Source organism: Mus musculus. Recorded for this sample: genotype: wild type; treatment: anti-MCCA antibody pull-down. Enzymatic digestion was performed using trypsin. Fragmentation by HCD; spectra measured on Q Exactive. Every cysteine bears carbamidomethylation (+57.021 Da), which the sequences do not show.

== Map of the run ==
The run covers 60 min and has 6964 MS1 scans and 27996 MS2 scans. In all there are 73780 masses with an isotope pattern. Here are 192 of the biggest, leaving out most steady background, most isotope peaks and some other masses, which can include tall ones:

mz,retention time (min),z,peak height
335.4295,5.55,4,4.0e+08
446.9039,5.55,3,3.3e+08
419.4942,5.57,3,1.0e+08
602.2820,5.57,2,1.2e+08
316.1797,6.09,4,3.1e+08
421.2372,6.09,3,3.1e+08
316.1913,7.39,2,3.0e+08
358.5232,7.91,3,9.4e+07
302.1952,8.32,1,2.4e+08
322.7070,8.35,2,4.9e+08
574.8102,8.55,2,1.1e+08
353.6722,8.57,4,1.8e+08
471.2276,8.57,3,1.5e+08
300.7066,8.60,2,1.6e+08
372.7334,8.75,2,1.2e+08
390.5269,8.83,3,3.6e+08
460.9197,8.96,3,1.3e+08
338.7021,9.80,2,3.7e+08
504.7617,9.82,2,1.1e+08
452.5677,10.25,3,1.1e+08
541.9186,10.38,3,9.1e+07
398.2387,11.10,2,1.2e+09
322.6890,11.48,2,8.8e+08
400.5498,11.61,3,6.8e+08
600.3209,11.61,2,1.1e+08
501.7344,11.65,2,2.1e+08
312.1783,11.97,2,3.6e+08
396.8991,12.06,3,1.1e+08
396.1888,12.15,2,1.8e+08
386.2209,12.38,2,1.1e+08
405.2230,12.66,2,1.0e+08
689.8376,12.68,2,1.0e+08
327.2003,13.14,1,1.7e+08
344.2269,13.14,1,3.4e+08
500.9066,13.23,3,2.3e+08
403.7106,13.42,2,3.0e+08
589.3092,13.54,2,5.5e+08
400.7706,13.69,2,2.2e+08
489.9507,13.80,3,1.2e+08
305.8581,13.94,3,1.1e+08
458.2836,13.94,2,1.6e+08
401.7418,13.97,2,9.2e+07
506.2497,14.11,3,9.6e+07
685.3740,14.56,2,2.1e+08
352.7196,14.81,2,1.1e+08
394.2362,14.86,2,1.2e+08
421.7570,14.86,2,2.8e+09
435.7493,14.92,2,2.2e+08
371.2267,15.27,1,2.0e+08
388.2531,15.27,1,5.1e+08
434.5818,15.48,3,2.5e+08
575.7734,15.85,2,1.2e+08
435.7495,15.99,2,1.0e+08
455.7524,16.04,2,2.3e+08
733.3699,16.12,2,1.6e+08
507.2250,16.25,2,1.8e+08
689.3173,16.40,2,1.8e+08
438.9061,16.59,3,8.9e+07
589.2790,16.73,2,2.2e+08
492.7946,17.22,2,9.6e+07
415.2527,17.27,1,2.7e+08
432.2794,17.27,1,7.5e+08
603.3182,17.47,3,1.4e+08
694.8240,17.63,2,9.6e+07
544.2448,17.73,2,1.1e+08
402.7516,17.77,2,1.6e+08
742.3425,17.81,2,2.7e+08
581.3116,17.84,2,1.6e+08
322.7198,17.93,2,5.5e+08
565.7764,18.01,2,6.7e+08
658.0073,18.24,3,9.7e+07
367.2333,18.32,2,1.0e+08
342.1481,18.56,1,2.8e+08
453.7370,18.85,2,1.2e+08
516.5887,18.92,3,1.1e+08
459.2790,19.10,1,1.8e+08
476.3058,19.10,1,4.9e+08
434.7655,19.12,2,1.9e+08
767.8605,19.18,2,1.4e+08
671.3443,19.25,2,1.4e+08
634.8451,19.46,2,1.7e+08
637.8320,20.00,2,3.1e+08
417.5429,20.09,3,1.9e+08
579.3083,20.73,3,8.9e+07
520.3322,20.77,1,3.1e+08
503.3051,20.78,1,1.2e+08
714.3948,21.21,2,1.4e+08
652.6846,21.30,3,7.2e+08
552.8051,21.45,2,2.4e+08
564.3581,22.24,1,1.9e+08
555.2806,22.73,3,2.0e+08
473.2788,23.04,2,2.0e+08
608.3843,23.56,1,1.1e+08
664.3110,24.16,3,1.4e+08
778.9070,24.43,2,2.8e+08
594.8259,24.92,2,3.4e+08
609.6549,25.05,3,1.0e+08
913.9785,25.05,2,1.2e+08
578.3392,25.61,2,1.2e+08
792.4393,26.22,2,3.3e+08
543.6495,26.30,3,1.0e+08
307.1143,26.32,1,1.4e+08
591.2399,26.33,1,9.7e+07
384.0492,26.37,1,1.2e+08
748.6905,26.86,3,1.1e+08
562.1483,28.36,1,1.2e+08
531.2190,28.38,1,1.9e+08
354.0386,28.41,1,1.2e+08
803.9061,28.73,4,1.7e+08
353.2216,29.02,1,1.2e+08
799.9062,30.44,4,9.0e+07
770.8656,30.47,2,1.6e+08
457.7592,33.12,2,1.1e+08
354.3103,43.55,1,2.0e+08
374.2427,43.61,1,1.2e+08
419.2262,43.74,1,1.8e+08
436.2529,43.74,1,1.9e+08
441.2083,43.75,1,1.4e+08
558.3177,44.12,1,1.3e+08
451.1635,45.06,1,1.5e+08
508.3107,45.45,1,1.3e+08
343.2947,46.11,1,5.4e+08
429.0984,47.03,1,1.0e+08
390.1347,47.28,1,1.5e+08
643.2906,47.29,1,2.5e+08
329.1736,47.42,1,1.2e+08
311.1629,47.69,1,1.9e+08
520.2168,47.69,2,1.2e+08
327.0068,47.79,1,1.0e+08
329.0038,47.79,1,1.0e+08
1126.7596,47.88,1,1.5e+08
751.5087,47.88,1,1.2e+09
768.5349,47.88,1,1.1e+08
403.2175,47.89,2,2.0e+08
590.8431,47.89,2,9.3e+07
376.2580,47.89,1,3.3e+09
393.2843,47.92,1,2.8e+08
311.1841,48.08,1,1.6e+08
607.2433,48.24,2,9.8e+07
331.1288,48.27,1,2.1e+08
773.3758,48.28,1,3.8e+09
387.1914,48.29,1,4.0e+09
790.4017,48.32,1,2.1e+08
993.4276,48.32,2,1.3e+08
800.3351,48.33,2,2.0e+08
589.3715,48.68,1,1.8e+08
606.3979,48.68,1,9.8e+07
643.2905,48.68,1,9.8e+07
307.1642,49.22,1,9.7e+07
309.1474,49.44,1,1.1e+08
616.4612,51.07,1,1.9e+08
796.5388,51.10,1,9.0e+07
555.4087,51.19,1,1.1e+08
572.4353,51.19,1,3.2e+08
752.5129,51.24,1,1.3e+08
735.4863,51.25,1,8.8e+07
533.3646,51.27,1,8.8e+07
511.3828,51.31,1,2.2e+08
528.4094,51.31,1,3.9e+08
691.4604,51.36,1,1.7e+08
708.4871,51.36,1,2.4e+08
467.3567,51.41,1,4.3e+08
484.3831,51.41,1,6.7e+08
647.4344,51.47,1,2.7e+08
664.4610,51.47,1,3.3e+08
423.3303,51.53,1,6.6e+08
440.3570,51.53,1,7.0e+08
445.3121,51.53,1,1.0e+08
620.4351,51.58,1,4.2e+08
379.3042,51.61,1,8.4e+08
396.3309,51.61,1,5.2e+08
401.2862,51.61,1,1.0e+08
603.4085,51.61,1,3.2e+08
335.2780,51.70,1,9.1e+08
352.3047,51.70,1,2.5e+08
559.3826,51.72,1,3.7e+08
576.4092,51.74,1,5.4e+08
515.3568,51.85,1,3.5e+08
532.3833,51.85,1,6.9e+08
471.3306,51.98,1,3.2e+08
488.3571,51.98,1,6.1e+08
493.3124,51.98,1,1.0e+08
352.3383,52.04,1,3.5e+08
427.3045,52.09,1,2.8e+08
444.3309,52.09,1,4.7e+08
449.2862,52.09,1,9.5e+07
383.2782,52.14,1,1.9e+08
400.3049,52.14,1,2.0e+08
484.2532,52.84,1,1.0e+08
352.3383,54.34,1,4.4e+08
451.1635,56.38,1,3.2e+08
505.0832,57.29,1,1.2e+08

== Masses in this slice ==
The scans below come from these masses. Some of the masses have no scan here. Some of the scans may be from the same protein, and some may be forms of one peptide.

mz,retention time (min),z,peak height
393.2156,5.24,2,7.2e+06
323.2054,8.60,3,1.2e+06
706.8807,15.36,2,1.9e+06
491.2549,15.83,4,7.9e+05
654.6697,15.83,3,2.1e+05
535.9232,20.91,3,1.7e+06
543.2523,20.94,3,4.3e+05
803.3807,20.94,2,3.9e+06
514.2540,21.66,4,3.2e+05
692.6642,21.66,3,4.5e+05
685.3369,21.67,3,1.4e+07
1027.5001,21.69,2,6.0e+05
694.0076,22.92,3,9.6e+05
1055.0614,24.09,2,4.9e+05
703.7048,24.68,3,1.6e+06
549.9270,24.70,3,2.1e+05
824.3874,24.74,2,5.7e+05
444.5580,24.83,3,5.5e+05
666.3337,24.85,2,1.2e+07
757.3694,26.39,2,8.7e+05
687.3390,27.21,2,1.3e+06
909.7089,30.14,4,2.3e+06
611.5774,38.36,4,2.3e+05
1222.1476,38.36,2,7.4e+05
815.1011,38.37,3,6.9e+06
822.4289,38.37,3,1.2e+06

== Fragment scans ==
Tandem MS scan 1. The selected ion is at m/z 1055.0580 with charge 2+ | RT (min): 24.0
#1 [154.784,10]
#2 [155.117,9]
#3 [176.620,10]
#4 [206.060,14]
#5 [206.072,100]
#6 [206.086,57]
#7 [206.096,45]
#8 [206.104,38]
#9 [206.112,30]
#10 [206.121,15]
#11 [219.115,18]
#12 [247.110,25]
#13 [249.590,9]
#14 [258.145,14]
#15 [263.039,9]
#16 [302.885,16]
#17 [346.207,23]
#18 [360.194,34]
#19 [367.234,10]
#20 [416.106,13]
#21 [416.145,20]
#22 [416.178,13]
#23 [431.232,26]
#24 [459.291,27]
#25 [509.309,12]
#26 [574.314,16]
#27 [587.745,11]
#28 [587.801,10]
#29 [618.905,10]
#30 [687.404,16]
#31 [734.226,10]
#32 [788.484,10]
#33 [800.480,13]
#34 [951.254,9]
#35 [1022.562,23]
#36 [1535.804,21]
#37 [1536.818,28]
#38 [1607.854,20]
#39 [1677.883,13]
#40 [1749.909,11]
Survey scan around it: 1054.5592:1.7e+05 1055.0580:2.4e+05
Identified fragments: 219.12 [a2], 247.11 [b2], 258.15 [y2-NH3], 346.21 [y3], 360.19 [b3], 367.23 [b4-CH4SO], 431.23 [b4], 459.29 [y4], 509.31 [b6-CH4SO], 574.31 [y5], 687.40 [y6], 800.48 [y7], 1022.56 [p-CH4SO²⁺], 1535.80 [y14], 1536.82 [y14 13C], 1677.88 [y16]
Putative IDs:
1) M[Oxidation]VLAAAGGVEHQQLLDLAQK via the M+1 peak	uncertain
2) M[Oxidation]VLAAAGGVEHQQ[Deamidated]LLDLAQK	outside chance
3) M[Oxidation]VLAAAGGVEHQ[Deamidated]QLLDLAQK	outside chance
From: Cytochrome b-c1 complex subunit 1, mitochondrial (Uqcrc1, Q9CZ13)

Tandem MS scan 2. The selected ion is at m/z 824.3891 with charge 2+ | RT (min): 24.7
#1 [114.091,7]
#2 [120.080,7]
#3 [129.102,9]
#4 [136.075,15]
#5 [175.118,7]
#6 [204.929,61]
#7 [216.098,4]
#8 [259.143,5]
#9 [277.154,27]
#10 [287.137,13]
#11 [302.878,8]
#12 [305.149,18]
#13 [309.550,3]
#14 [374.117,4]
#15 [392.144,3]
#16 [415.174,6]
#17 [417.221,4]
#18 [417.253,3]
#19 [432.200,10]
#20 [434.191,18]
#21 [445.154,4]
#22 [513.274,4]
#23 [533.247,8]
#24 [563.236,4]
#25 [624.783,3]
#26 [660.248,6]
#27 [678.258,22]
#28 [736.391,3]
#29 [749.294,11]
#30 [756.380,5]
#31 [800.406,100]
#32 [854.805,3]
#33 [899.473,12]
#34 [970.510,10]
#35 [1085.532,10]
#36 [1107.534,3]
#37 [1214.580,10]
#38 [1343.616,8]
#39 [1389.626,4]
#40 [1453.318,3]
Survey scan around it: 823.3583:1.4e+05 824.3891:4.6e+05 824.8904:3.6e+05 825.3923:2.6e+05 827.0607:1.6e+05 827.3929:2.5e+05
Identified fragments: 114.09 [a1], 136.08 [imm. Y], 175.12 [y1], 277.15 [a2], 287.14 [b2-H2O], 305.15 [b2], 374.12 [int. EED], 415.17 [y3-NH3], 432.20 [y3], 434.19 [b3], 445.15 [int. EEDA], 533.25 [y4], 563.24 [b4], 660.25 [b5-H2O], 678.26 [b5], 749.29 [b6], 800.41 [y7], 899.47 [y8], 970.51 [y9], 1085.53 [y10], 1214.58 [y11], 1343.62 [y12]
Putative IDs:
1) [Acetyl]-VYEEDAVPGLTPCR	probable
From: Cytochrome b-c1 complex subunit 1, mitochondrial (Uqcrc1, Q9CZ13)

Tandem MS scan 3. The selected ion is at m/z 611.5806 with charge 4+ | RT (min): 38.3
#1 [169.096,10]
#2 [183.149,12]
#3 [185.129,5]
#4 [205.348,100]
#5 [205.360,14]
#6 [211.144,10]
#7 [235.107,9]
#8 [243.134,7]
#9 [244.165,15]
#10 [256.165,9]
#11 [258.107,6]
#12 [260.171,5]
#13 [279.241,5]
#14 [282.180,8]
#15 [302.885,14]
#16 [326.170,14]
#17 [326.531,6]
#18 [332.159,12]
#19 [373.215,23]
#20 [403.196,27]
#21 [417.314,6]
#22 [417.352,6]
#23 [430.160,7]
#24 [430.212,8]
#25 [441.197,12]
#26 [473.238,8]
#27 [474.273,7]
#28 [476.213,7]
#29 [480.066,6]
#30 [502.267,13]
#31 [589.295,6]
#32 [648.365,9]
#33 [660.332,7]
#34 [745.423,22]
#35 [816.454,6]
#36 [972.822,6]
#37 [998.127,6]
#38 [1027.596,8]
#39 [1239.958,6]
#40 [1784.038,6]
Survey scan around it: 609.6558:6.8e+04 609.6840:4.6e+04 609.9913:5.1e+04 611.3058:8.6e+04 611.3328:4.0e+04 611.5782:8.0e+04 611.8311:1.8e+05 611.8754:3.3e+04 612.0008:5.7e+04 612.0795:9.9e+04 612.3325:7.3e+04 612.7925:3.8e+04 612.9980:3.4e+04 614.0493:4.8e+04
Identified fragments: 185.13 [b2], 244.17 [y2], 256.17 [b3], 258.11 [int. ADA], 282.18 [int. PLA], 326.17 [int. DPI], 332.16 [int. PAY], 373.22 [y7²⁺], 403.20 [int. APAY], 441.20 [int. DPID], 473.24 [int. PIDF], 474.27 [b5], 502.27 [int. PAYAV], 589.30 [b6], 648.37 [y6], 660.33 [b7], 745.42 [y7], 816.45 [y8]
Putative IDs:
1) IAAFADAAVDPIDFPLAPAYAVPK	probable
From: Acetyl-CoA acetyltransferase, mitochondrial (Acat1, Q8QZT1)

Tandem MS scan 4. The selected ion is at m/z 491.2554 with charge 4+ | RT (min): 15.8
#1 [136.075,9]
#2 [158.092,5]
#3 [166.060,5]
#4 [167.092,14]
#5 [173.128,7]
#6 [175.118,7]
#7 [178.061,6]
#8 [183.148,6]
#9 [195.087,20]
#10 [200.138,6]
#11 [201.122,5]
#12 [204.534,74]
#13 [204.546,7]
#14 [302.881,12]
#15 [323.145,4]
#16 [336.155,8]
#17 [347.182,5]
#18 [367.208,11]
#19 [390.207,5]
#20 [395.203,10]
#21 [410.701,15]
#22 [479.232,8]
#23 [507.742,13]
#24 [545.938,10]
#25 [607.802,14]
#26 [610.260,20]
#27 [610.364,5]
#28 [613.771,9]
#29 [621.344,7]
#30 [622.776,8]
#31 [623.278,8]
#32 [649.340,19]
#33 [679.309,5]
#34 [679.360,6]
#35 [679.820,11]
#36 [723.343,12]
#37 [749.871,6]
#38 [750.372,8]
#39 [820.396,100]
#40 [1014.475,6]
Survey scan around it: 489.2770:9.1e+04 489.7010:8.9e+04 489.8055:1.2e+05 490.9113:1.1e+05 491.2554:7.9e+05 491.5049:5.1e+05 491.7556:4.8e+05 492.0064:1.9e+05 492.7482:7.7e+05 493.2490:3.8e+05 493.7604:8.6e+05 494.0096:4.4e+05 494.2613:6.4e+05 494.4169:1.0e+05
Identified fragments: 158.09 [y1-NH3], 167.09 [int. HG-CO], 173.13 [int. SL-CO], 175.12 [y1], 195.09 [int. HG], 201.12 [int. SL], 323.15 [int. HGGA], 390.21 [y4], 395.20 [int. SLGH], 410.70 [y8²⁺], 479.23 [y9²⁺], 507.74 [y10²⁺], 545.94 [y17³⁺], 607.80 [y12²⁺], 610.26 [y6], 621.34 [a7], 649.34 [b7], 723.34 [y7], 749.87 [y16²⁺], 750.37 [y16²⁺ 13C], 820.40 [y8], 1014.48 [y10]
Putative IDs:
1) VNIHGGAVSLGHPIGM[Dioxidation]SGAR	probable
From: Acetyl-CoA acetyltransferase, mitochondrial (Acat1, Q8QZT1)

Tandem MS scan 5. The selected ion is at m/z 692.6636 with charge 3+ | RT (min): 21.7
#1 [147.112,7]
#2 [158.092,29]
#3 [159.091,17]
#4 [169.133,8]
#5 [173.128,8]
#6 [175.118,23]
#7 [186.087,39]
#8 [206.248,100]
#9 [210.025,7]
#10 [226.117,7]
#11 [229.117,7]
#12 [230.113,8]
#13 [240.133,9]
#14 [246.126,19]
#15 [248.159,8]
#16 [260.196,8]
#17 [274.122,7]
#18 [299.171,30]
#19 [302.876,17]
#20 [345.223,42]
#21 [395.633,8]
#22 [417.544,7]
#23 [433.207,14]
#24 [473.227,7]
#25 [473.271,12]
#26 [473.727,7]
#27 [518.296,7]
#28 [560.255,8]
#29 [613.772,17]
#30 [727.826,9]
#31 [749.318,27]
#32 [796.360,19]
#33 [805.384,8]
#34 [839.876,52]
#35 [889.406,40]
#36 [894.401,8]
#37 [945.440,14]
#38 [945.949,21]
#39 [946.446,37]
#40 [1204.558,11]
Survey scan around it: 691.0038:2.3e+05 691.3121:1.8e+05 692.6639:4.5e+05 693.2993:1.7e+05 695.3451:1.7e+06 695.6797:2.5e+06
Identified fragments: 158.09 [a2], 175.12 [y1], 186.09 [b2], 229.12 [int. DI], 299.17 [b3], 345.22 [y3], 473.23 [y8²⁺], 473.73 [y8²⁺ 13C], 727.83 [y13²⁺], 749.32 [y6], 796.36 [y14²⁺], 839.88 [y15²⁺], 889.41 [y16²⁺], 945.44 [y8], 945.95 [y17²⁺], 946.45 [y17²⁺ 13C], 1204.56 [y11]
Putative IDs:
1) NALVSHLDGTTPVCEDIGR with a sodium ion in place of a proton (+21.982 Da); the site is not settled	probable
From: Cytochrome b-c1 complex subunit 1, mitochondrial (Uqcrc1, Q9CZ13)

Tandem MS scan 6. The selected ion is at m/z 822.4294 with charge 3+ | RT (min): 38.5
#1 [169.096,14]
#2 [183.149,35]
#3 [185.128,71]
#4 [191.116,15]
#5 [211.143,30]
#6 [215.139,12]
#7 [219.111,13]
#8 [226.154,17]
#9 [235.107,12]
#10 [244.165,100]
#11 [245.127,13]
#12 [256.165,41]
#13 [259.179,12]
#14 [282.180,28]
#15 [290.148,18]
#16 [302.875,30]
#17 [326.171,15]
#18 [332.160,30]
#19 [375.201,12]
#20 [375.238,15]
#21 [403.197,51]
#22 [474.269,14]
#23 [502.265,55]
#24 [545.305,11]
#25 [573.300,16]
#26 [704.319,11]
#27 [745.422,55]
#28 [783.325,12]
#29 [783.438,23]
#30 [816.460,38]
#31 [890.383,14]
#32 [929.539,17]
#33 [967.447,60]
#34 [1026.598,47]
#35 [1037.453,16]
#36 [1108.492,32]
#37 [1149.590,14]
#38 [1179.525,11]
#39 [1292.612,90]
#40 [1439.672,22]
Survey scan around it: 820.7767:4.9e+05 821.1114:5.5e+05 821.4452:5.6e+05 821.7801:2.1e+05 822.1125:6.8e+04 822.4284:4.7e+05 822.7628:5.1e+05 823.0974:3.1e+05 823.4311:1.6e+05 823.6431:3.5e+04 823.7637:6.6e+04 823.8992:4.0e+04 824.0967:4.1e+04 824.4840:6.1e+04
Identified fragments: 169.10 [int. AP], 183.15 [int. PI-CO], 185.13 [b2], 191.12 [int. AF-CO], 211.14 [int. PI], 219.11 [int. AF], 226.15 [y2-H2O], 235.11 [int. AY], 244.17 [y2], 245.13 [int. FP], 256.17 [b3], 282.18 [int. PLA], 290.15 [int. AAF], 326.17 [int. DPI], 332.16 [int. PAY], 403.20 [int. APAY], 474.27 [b5], 502.27 [int. PAYAV], 745.42 [y7], 816.46 [y8], 929.54 [y9], 1026.60 [y10], 1292.61 [b13], 1439.67 [b14]
Putative IDs:
1) IAAFADAAVDPIDFPLAPAYAVPK with a sodium ion in place of a proton (+21.982 Da) (unlocalised)	uncertain
From: Acetyl-CoA acetyltransferase, mitochondrial (Acat1, Q8QZT1), if the peptide is right

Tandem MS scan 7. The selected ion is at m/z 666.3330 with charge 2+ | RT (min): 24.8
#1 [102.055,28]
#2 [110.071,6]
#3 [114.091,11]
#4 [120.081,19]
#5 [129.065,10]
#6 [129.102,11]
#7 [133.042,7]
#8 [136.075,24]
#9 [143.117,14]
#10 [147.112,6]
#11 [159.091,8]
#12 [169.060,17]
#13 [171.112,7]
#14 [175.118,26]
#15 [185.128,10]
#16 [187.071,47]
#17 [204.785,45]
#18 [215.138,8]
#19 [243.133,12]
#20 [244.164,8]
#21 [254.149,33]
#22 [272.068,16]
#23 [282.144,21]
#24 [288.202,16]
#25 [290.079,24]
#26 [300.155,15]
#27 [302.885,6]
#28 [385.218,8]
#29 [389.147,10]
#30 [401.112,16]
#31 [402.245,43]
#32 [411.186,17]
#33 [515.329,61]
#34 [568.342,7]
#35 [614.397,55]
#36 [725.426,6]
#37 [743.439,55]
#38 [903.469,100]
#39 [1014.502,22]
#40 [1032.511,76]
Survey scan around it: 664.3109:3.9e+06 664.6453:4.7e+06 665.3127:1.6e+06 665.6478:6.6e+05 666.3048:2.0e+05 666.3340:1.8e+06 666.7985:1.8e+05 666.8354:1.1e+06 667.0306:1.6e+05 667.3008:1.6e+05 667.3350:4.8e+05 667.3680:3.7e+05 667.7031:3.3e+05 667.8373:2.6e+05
Identified fragments: 102.06 [a1], 133.04 [imm. C(cam)], 143.12 [int. GI-CO], 169.06 [b2-H2O], 171.11 [int. GI], 175.12 [y1], 187.07 [b2], 215.14 [int. IE-CO], 243.13 [int. IE], 272.07 [int. EC-H2O], 282.14 [b3-H2O], 288.20 [y2], 290.08 [int. EC], 300.16 [b3], 385.22 [y3-NH3], 389.15 [int. CEV], 402.25 [y3], 411.19 [b4-H2O], 515.33 [y4], 614.40 [y5], 725.43 [y6-H2O], 743.44 [y6], 903.47 [y7], 1014.50 [y8-H2O], 1032.51 [y8]
Putative IDs:
1) EGIECEVINLR	secure
From: Pyruvate dehydrogenase E1 component subunit beta, mitochondrial (Pdhb, Q9D051)

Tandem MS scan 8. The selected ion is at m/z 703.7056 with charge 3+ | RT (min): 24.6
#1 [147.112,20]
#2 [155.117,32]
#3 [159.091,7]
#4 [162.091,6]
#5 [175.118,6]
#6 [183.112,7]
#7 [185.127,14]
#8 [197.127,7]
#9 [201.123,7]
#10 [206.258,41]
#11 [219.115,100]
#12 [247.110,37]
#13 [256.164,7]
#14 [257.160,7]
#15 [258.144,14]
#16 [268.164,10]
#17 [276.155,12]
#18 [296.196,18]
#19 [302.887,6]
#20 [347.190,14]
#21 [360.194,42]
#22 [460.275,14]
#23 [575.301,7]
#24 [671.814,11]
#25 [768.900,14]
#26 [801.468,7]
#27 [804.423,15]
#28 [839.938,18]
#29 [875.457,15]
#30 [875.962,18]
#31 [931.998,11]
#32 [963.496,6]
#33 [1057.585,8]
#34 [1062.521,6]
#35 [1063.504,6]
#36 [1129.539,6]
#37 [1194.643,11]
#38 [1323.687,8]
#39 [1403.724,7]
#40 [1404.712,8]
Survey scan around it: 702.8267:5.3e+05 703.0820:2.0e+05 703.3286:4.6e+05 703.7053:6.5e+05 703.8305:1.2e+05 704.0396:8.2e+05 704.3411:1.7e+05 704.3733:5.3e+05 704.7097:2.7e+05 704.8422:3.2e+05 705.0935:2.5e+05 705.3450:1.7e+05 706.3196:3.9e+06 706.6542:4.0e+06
Identified fragments: 147.11 [y1], 183.11 [b2-CH4SO], 185.13 [int. LA], 219.12 [a2], 247.11 [b2], 256.16 [int. LAA], 258.14 [y2-H2O], 276.16 [y2], 296.20 [b3-CH4SO], 347.19 [y3], 360.19 [b3], 460.28 [y4], 575.30 [y5], 768.90 [y14²⁺], 801.47 [y7], 804.42 [y15²⁺], 839.94 [y16²⁺], 875.46 [y17²⁺], 875.96 [y17²⁺ 13C], 932.00 [y18²⁺], 1057.59 [y9], 1194.64 [y10], 1323.69 [y11]
Putative IDs:
1) M[Oxidation]VLAAAGGVEHQQLLDLAQ[Deamidated]K	secure
From: Cytochrome b-c1 complex subunit 1, mitochondrial (Uqcrc1, Q9CZ13)

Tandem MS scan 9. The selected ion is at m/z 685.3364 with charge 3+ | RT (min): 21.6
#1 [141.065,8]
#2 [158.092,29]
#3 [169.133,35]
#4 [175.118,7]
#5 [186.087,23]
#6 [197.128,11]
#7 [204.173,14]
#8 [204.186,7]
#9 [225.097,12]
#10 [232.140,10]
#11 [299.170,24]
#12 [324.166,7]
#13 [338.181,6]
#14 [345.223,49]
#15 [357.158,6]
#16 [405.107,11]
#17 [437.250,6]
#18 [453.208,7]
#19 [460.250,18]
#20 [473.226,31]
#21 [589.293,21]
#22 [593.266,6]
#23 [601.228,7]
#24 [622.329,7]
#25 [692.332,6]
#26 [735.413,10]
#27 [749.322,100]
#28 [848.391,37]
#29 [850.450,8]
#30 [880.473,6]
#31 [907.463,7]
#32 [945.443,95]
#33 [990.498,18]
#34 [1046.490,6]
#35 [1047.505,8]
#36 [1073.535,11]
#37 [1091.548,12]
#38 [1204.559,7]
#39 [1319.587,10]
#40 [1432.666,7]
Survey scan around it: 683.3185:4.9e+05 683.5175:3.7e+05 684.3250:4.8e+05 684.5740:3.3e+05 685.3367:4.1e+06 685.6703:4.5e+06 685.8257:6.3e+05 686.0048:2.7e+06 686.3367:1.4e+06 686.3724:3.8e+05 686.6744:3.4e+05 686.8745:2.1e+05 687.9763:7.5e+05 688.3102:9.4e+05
Relative to scan 5, the neutral mass is about 21.98 Da lighter. Recurring here: that scan's b2, b3, y1, y3, y6, y8, y8²⁺ and y11.
Identified fragments: 158.09 [a2], 169.13 [int. PV-CO], 175.12 [y1], 186.09 [b2], 197.13 [int. PV], 225.10 [int. SH], 232.14 [y2], 299.17 [b3], 324.17 [int. VSH], 338.18 [int. SHL], 345.22 [y3], 357.16 [int. PVC], 405.11 [int. CED], 437.25 [int. LVSH], 453.21 [int. SHLD], 460.25 [y4], 473.23 [y8²⁺], 589.29 [y5], 601.23 [int. PVCED], 622.33 [b6], 735.41 [b7], 749.32 [y6], 848.39 [y7], 907.46 [b9], 945.44 [y8], 990.50 [b10-H2O], 1046.49 [y9], 1091.55 [b11-H2O], 1204.56 [y11], 1319.59 [y12], 1432.67 [y13]
Putative IDs:
1) NALVSHLDGTTPVCEDIGR	secure
From: Cytochrome b-c1 complex subunit 1, mitochondrial (Uqcrc1, Q9CZ13)

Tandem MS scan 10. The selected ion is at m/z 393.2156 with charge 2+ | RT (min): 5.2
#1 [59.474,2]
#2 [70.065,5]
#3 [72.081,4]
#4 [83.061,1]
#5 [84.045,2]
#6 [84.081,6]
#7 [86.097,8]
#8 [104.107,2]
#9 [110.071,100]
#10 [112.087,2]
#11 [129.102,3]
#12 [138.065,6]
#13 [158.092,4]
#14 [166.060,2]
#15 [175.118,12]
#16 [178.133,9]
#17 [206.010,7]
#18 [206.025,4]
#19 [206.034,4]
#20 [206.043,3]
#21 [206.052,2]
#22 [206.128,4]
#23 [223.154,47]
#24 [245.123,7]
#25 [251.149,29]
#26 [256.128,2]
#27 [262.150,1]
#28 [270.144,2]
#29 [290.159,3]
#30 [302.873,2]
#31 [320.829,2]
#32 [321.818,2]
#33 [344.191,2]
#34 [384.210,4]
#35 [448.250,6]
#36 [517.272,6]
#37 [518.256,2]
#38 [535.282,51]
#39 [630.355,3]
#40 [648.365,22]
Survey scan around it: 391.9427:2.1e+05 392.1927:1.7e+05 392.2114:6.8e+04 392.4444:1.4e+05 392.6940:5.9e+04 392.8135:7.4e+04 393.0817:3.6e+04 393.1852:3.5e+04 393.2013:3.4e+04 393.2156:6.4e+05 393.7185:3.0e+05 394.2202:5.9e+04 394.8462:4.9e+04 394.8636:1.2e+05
Identified fragments: 72.08 [imm. V], 86.10 [imm. L/I], 110.07 [imm. H], 112.09 [imm. R-NH3], 158.09 [y1-NH3], 175.12 [y1], 223.15 [a2], 245.12 [y2-NH3], 251.15 [b2], 262.15 [y2], 344.19 [y3-NH3], 384.21 [p-H2O²⁺], 448.25 [y4], 517.27 [y5-H2O], 518.26 [y5-NH3], 535.28 [y5], 630.36 [y6-H2O], 648.37 [y6]
Putative IDs:
1) HLSSVSR	secure
From: Cytochrome b-c1 complex subunit 1, mitochondrial (Uqcrc1, Q9CZ13)

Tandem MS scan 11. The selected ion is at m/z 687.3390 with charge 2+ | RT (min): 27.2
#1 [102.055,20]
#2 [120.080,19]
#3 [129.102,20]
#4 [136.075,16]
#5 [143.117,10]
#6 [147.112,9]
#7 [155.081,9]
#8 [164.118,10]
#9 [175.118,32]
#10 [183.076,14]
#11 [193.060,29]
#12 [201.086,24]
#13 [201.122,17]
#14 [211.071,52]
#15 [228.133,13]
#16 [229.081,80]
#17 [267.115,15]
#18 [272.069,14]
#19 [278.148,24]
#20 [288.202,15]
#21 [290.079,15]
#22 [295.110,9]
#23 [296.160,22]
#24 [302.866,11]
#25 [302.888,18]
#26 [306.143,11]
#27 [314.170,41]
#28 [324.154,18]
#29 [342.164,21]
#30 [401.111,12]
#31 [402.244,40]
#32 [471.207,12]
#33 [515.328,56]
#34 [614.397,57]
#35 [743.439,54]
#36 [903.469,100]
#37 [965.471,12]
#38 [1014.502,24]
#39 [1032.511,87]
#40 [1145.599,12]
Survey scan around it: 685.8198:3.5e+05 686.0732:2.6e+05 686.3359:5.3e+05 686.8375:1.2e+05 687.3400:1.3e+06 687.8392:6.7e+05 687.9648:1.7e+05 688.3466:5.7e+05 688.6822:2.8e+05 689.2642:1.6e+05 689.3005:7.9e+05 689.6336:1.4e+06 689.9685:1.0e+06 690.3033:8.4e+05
Compared with scan 7, the neutral mass is about 42.01 Da heavier. Recurring here: scan 7's y1, y2, y3, y4, y5, y6, y7 and y8. Moved by the same mass: that scan's b2 to 229.08, b3 to 342.16.
Identified fragments: 102.06 [imm. E], 175.12 [y1], 201.09 [a2], 211.07 [b2-H2O], 228.13 [int. IN], 229.08 [b2], 272.07 [int. EC-H2O], 288.20 [y2], 290.08 [int. EC], 314.17 [a3], 324.15 [b3-H2O], 342.16 [b3], 402.24 [y3], 471.21 [b4], 515.33 [y4], 614.40 [y5], 743.44 [y6], 903.47 [y7], 1014.50 [y8-H2O], 1032.51 [y8], 1145.60 [y9]
Putative IDs:
1) [Acetyl]-EGIECEVINLR	probable
From: Pyruvate dehydrogenase E1 component subunit beta, mitochondrial (Pdhb, Q9D051)

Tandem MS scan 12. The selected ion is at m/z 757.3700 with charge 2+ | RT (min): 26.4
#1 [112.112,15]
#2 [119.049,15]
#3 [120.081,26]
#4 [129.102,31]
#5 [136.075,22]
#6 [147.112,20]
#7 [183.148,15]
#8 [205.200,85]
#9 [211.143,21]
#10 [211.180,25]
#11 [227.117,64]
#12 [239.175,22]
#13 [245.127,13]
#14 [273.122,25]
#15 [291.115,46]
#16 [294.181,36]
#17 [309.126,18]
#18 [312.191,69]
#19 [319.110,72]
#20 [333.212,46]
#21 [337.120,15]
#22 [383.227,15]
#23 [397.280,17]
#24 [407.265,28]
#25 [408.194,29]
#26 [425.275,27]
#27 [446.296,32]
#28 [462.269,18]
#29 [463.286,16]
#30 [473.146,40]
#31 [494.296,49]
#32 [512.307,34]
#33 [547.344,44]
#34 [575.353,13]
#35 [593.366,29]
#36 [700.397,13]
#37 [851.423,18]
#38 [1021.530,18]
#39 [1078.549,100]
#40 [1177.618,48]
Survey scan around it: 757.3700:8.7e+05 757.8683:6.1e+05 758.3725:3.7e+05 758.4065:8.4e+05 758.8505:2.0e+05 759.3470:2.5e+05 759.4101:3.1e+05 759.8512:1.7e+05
Identified fragments: 120.08 [imm. F], 129.10 [y1-H2O], 147.11 [y1], 273.12 [b2-CH4SO], 309.13 [a2], 319.11 [b2-H2O], 337.12 [b2], 408.19 [a3], 463.29 [y4], 851.42 [y7], 1021.53 [y9], 1078.55 [y10], 1177.62 [y11]
Putative IDs:
1) [Acetyl]-M[Oxidation]FVGGLSWDTSKK	favoured
From: Heterogeneous nuclear ribonucleoprotein A/B (Hnrnpab, Q99020), if the peptide is right

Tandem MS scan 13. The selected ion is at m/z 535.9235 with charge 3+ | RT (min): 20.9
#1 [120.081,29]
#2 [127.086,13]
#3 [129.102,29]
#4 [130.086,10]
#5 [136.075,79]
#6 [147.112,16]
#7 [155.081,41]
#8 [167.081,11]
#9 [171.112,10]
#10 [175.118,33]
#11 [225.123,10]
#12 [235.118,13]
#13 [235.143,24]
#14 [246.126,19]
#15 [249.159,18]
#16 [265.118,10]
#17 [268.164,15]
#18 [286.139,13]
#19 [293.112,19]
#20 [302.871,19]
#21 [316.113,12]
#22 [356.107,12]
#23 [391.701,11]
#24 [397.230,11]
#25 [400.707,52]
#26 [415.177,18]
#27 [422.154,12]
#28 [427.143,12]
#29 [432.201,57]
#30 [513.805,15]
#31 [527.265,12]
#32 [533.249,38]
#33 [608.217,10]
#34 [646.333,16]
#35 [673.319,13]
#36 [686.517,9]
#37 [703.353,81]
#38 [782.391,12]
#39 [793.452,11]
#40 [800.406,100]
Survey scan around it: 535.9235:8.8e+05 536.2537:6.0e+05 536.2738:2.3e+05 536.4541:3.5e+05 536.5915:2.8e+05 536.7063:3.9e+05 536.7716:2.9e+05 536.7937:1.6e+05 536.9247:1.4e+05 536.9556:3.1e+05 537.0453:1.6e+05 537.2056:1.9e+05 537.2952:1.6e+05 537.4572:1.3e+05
Relative to scan 2, the neutral mass is about 42.01 Da lighter. Recurring here: that scan's y1, y3, y4 and y7.
Identified fragments: 127.09 [int. PG-CO], 136.08 [imm. Y], 155.08 [int. PG], 171.11 [int. AV], 175.12 [y1], 235.14 [a2], 265.12 [int. YE-CO], 268.16 [int. AVP], 286.14 [int. DAV], 293.11 [int. YE], 316.11 [int. EDA], 391.70 [y7-H2O²⁺], 400.71 [y7²⁺], 415.18 [y3-NH3], 422.15 [int. YEE], 432.20 [y3], 533.25 [y4], 646.33 [y5], 703.35 [y6], 782.39 [y7-H2O], 800.41 [y7]
Putative IDs:
1) VYEEDAVPGLTPCR	probable
From: Cytochrome b-c1 complex subunit 1, mitochondrial (Uqcrc1, Q9CZ13)

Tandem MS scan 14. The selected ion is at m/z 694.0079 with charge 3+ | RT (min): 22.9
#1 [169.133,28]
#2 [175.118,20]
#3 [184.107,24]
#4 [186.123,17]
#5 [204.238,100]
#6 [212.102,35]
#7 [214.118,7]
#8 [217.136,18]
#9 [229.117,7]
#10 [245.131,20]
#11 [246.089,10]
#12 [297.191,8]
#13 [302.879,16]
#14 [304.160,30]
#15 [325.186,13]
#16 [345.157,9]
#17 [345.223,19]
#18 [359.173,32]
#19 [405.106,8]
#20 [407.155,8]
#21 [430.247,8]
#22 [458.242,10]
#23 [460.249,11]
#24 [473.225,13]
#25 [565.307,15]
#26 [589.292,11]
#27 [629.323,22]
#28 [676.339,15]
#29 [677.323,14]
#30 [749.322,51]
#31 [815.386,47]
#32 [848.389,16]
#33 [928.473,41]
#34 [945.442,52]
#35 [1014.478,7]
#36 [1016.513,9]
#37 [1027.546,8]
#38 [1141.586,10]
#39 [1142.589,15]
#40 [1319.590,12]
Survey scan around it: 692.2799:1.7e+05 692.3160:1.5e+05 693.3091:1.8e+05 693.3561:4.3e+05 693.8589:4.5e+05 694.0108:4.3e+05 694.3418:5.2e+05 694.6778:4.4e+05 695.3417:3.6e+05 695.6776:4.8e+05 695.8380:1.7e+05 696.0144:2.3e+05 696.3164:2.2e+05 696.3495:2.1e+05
Compared with scan 9, this peptide measures about 26.01 Da heavier. Shared peaks include scan 9's y3, y4, y5, y6, y7, y8, y8²⁺ and y12. Moved by the same mass: that scan's b2 to 212.10, b3 to 325.19.
Identified fragments: 175.12 [y1], 184.11 [a2], 212.10 [b2], 297.19 [a3], 325.19 [b3], 345.22 [y3], 405.11 [int. CED], 460.25 [y4], 473.23 [y8²⁺], 589.29 [y5], 749.32 [y6], 848.39 [y7], 945.44 [y8], 1016.51 [b10-H2O], 1319.59 [y12]
Putative IDs:
1) [Delta:H(2)C(2)]-NALVSHLDGTTPVCEDIGR	probable
From: Cytochrome b-c1 complex subunit 1, mitochondrial (Uqcrc1, Q9CZ13)

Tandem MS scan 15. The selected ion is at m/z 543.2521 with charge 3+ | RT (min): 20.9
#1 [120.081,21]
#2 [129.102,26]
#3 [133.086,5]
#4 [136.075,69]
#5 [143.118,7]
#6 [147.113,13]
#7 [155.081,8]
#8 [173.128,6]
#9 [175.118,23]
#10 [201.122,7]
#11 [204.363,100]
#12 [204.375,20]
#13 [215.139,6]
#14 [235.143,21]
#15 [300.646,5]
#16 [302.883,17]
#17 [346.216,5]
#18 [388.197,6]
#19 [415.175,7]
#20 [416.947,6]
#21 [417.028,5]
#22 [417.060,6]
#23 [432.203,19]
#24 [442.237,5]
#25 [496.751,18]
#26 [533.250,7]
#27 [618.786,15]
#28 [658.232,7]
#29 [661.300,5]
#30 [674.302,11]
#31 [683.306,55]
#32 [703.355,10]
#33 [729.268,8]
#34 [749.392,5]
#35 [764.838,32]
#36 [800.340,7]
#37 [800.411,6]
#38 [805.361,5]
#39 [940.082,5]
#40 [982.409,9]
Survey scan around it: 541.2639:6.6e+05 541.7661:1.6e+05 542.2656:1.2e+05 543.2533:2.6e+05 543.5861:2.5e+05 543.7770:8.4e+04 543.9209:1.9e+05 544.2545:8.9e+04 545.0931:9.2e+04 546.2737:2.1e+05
Compared with scan 13, the neutral mass is about 21.99 Da heavier. The peaks in common include scan 13's y1, y3, y4, y6 and y7.
Identified fragments: 136.08 [imm. Y], 155.08 [int. PG], 175.12 [y1], 215.14 [int. LT], 235.14 [a2], 415.18 [y3-NH3], 432.20 [y3], 533.25 [y4], 618.79 [y11²⁺], 658.23 [b5], 674.30 [y12-H2O²⁺], 683.31 [y12²⁺], 703.36 [y6], 729.27 [b6], 764.84 [y13²⁺], 800.41 [y7], 982.41 [b9]
Putative IDs:
1) VYEEDAVPGLTPCR, carrying a sodium ion in place of a proton (+21.982 Da) at an undetermined site	probable
From: Cytochrome b-c1 complex subunit 1, mitochondrial (Uqcrc1, Q9CZ13)

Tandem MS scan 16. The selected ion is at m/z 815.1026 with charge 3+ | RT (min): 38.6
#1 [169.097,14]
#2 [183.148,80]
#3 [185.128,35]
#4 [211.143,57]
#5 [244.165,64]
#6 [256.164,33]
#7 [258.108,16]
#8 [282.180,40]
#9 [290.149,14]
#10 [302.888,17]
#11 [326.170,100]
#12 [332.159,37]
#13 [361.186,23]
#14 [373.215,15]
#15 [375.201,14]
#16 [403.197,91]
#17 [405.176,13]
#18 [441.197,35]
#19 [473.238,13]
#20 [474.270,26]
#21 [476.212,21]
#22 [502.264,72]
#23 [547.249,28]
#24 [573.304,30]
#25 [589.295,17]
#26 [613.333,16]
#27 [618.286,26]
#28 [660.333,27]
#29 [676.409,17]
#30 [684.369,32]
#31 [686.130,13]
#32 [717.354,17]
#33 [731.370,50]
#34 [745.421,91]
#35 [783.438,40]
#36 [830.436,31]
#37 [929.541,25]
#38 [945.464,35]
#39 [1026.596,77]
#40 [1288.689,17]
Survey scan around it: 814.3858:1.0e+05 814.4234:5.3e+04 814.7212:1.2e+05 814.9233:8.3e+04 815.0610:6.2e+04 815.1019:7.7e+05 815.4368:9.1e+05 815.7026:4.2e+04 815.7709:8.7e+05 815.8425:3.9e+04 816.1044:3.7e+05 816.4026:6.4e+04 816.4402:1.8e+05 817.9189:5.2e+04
Same neutral mass as scan 3, at another charge and at about the same time. The peaks in common include scan 3's b2, b3, b5, b6, b7, y2, y7 and y7²⁺.
Identified fragments: 185.13 [b2], 244.17 [y2], 256.16 [b3], 258.11 [int. ADA], 282.18 [int. PLA], 290.15 [int. AAF], 326.17 [int. DPI], 332.16 [int. PAY], 361.19 [int. AAFA], 373.22 [y7²⁺], 403.20 [int. APAY], 405.18 [int. AFAD], 441.20 [int. DPID], 473.24 [int. PIDF], 474.27 [b5], 502.26 [int. PAYAV], 589.30 [b6], 613.33 [int. PLAPAY], 660.33 [b7], 731.37 [b8], 745.42 [y7], 830.44 [b9], 929.54 [y9], 945.46 [b10], 1026.60 [y10], 1288.69 [y12]
Putative IDs:
1) IAAFADAAVDPIDFPLAPAYAVPK	secure
From: Acetyl-CoA acetyltransferase, mitochondrial (Acat1, Q8QZT1)

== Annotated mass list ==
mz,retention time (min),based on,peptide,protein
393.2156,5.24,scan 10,HLSSVSR,Uqcrc1
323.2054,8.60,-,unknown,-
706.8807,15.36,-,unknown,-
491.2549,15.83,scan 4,VNIHGGAVSLGHPIGM[Dioxidation]SGAR,Acat1
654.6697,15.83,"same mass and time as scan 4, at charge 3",VNIHGGAVSLGHPIGM[Dioxidation]SGAR,Acat1
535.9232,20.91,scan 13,VYEEDAVPGLTPCR,Uqcrc1
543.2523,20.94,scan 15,VYEEDAVPGLTPCR with a sodium ion in place of a proton (+21.982 Da) (unlocalised),Uqcrc1
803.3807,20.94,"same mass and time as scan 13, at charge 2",VYEEDAVPGLTPCR,Uqcrc1
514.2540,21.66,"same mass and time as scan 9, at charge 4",NALVSHLDGTTPVCEDIGR,Uqcrc1
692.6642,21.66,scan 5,NALVSHLDGTTPVCEDIGR with a sodium ion in place of a proton (+21.982 Da); the site is not settled,Uqcrc1
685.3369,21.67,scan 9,NALVSHLDGTTPVCEDIGR,Uqcrc1
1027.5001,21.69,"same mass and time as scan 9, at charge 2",NALVSHLDGTTPVCEDIGR,Uqcrc1
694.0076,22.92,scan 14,[Delta:H(2)C(2)]-NALVSHLDGTTPVCEDIGR,Uqcrc1
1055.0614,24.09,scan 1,M[Oxidation]VLAAAGGVEHQQLLDLAQK via the M+1 peak (modification uncertain),Uqcrc1
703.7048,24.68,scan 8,M[Oxidation]VLAAAGGVEHQQLLDLAQ[Deamidated]K,Uqcrc1
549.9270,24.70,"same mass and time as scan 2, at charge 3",[Acetyl]-VYEEDAVPGLTPCR,Uqcrc1
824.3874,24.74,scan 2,[Acetyl]-VYEEDAVPGLTPCR,Uqcrc1
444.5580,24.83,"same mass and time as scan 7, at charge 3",EGIECEVINLR,Pdhb
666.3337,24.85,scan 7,EGIECEVINLR,Pdhb
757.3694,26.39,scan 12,[Acetyl]-M[Oxidation]FVGGLSWDTSKK (uncertain),"Hnrnpab, if the peptide is right"
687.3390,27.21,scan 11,[Acetyl]-EGIECEVINLR,Pdhb
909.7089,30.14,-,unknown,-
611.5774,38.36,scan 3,IAAFADAAVDPIDFPLAPAYAVPK,Acat1
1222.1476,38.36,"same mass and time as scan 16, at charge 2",IAAFADAAVDPIDFPLAPAYAVPK,Acat1
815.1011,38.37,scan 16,IAAFADAAVDPIDFPLAPAYAVPK,Acat1
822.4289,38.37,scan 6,"IAAFADAAVDPIDFPLAPAYAVPK, carrying a sodium ion in place of a proton (+21.982 Da) at an undetermined site (only a guess)","Acat1, if the peptide is right"

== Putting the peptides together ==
- Scans 1, 2, 5, 8, 9, 10, 13, 14 and 15: 4 peptides of Cytochrome b-c1 complex subunit 1, mitochondrial (Uqcrc1, Q9CZ13). These scans cover residues 229-269 and 397-415 of its 480 residues.
- Scans 3, 4 and 16: 2 peptides of Acetyl-CoA acetyltransferase, mitochondrial (Acat1, Q8QZT1). These scans cover residues 309-332 and 371-390 of its 424 residues. Scan 6 may belong here too.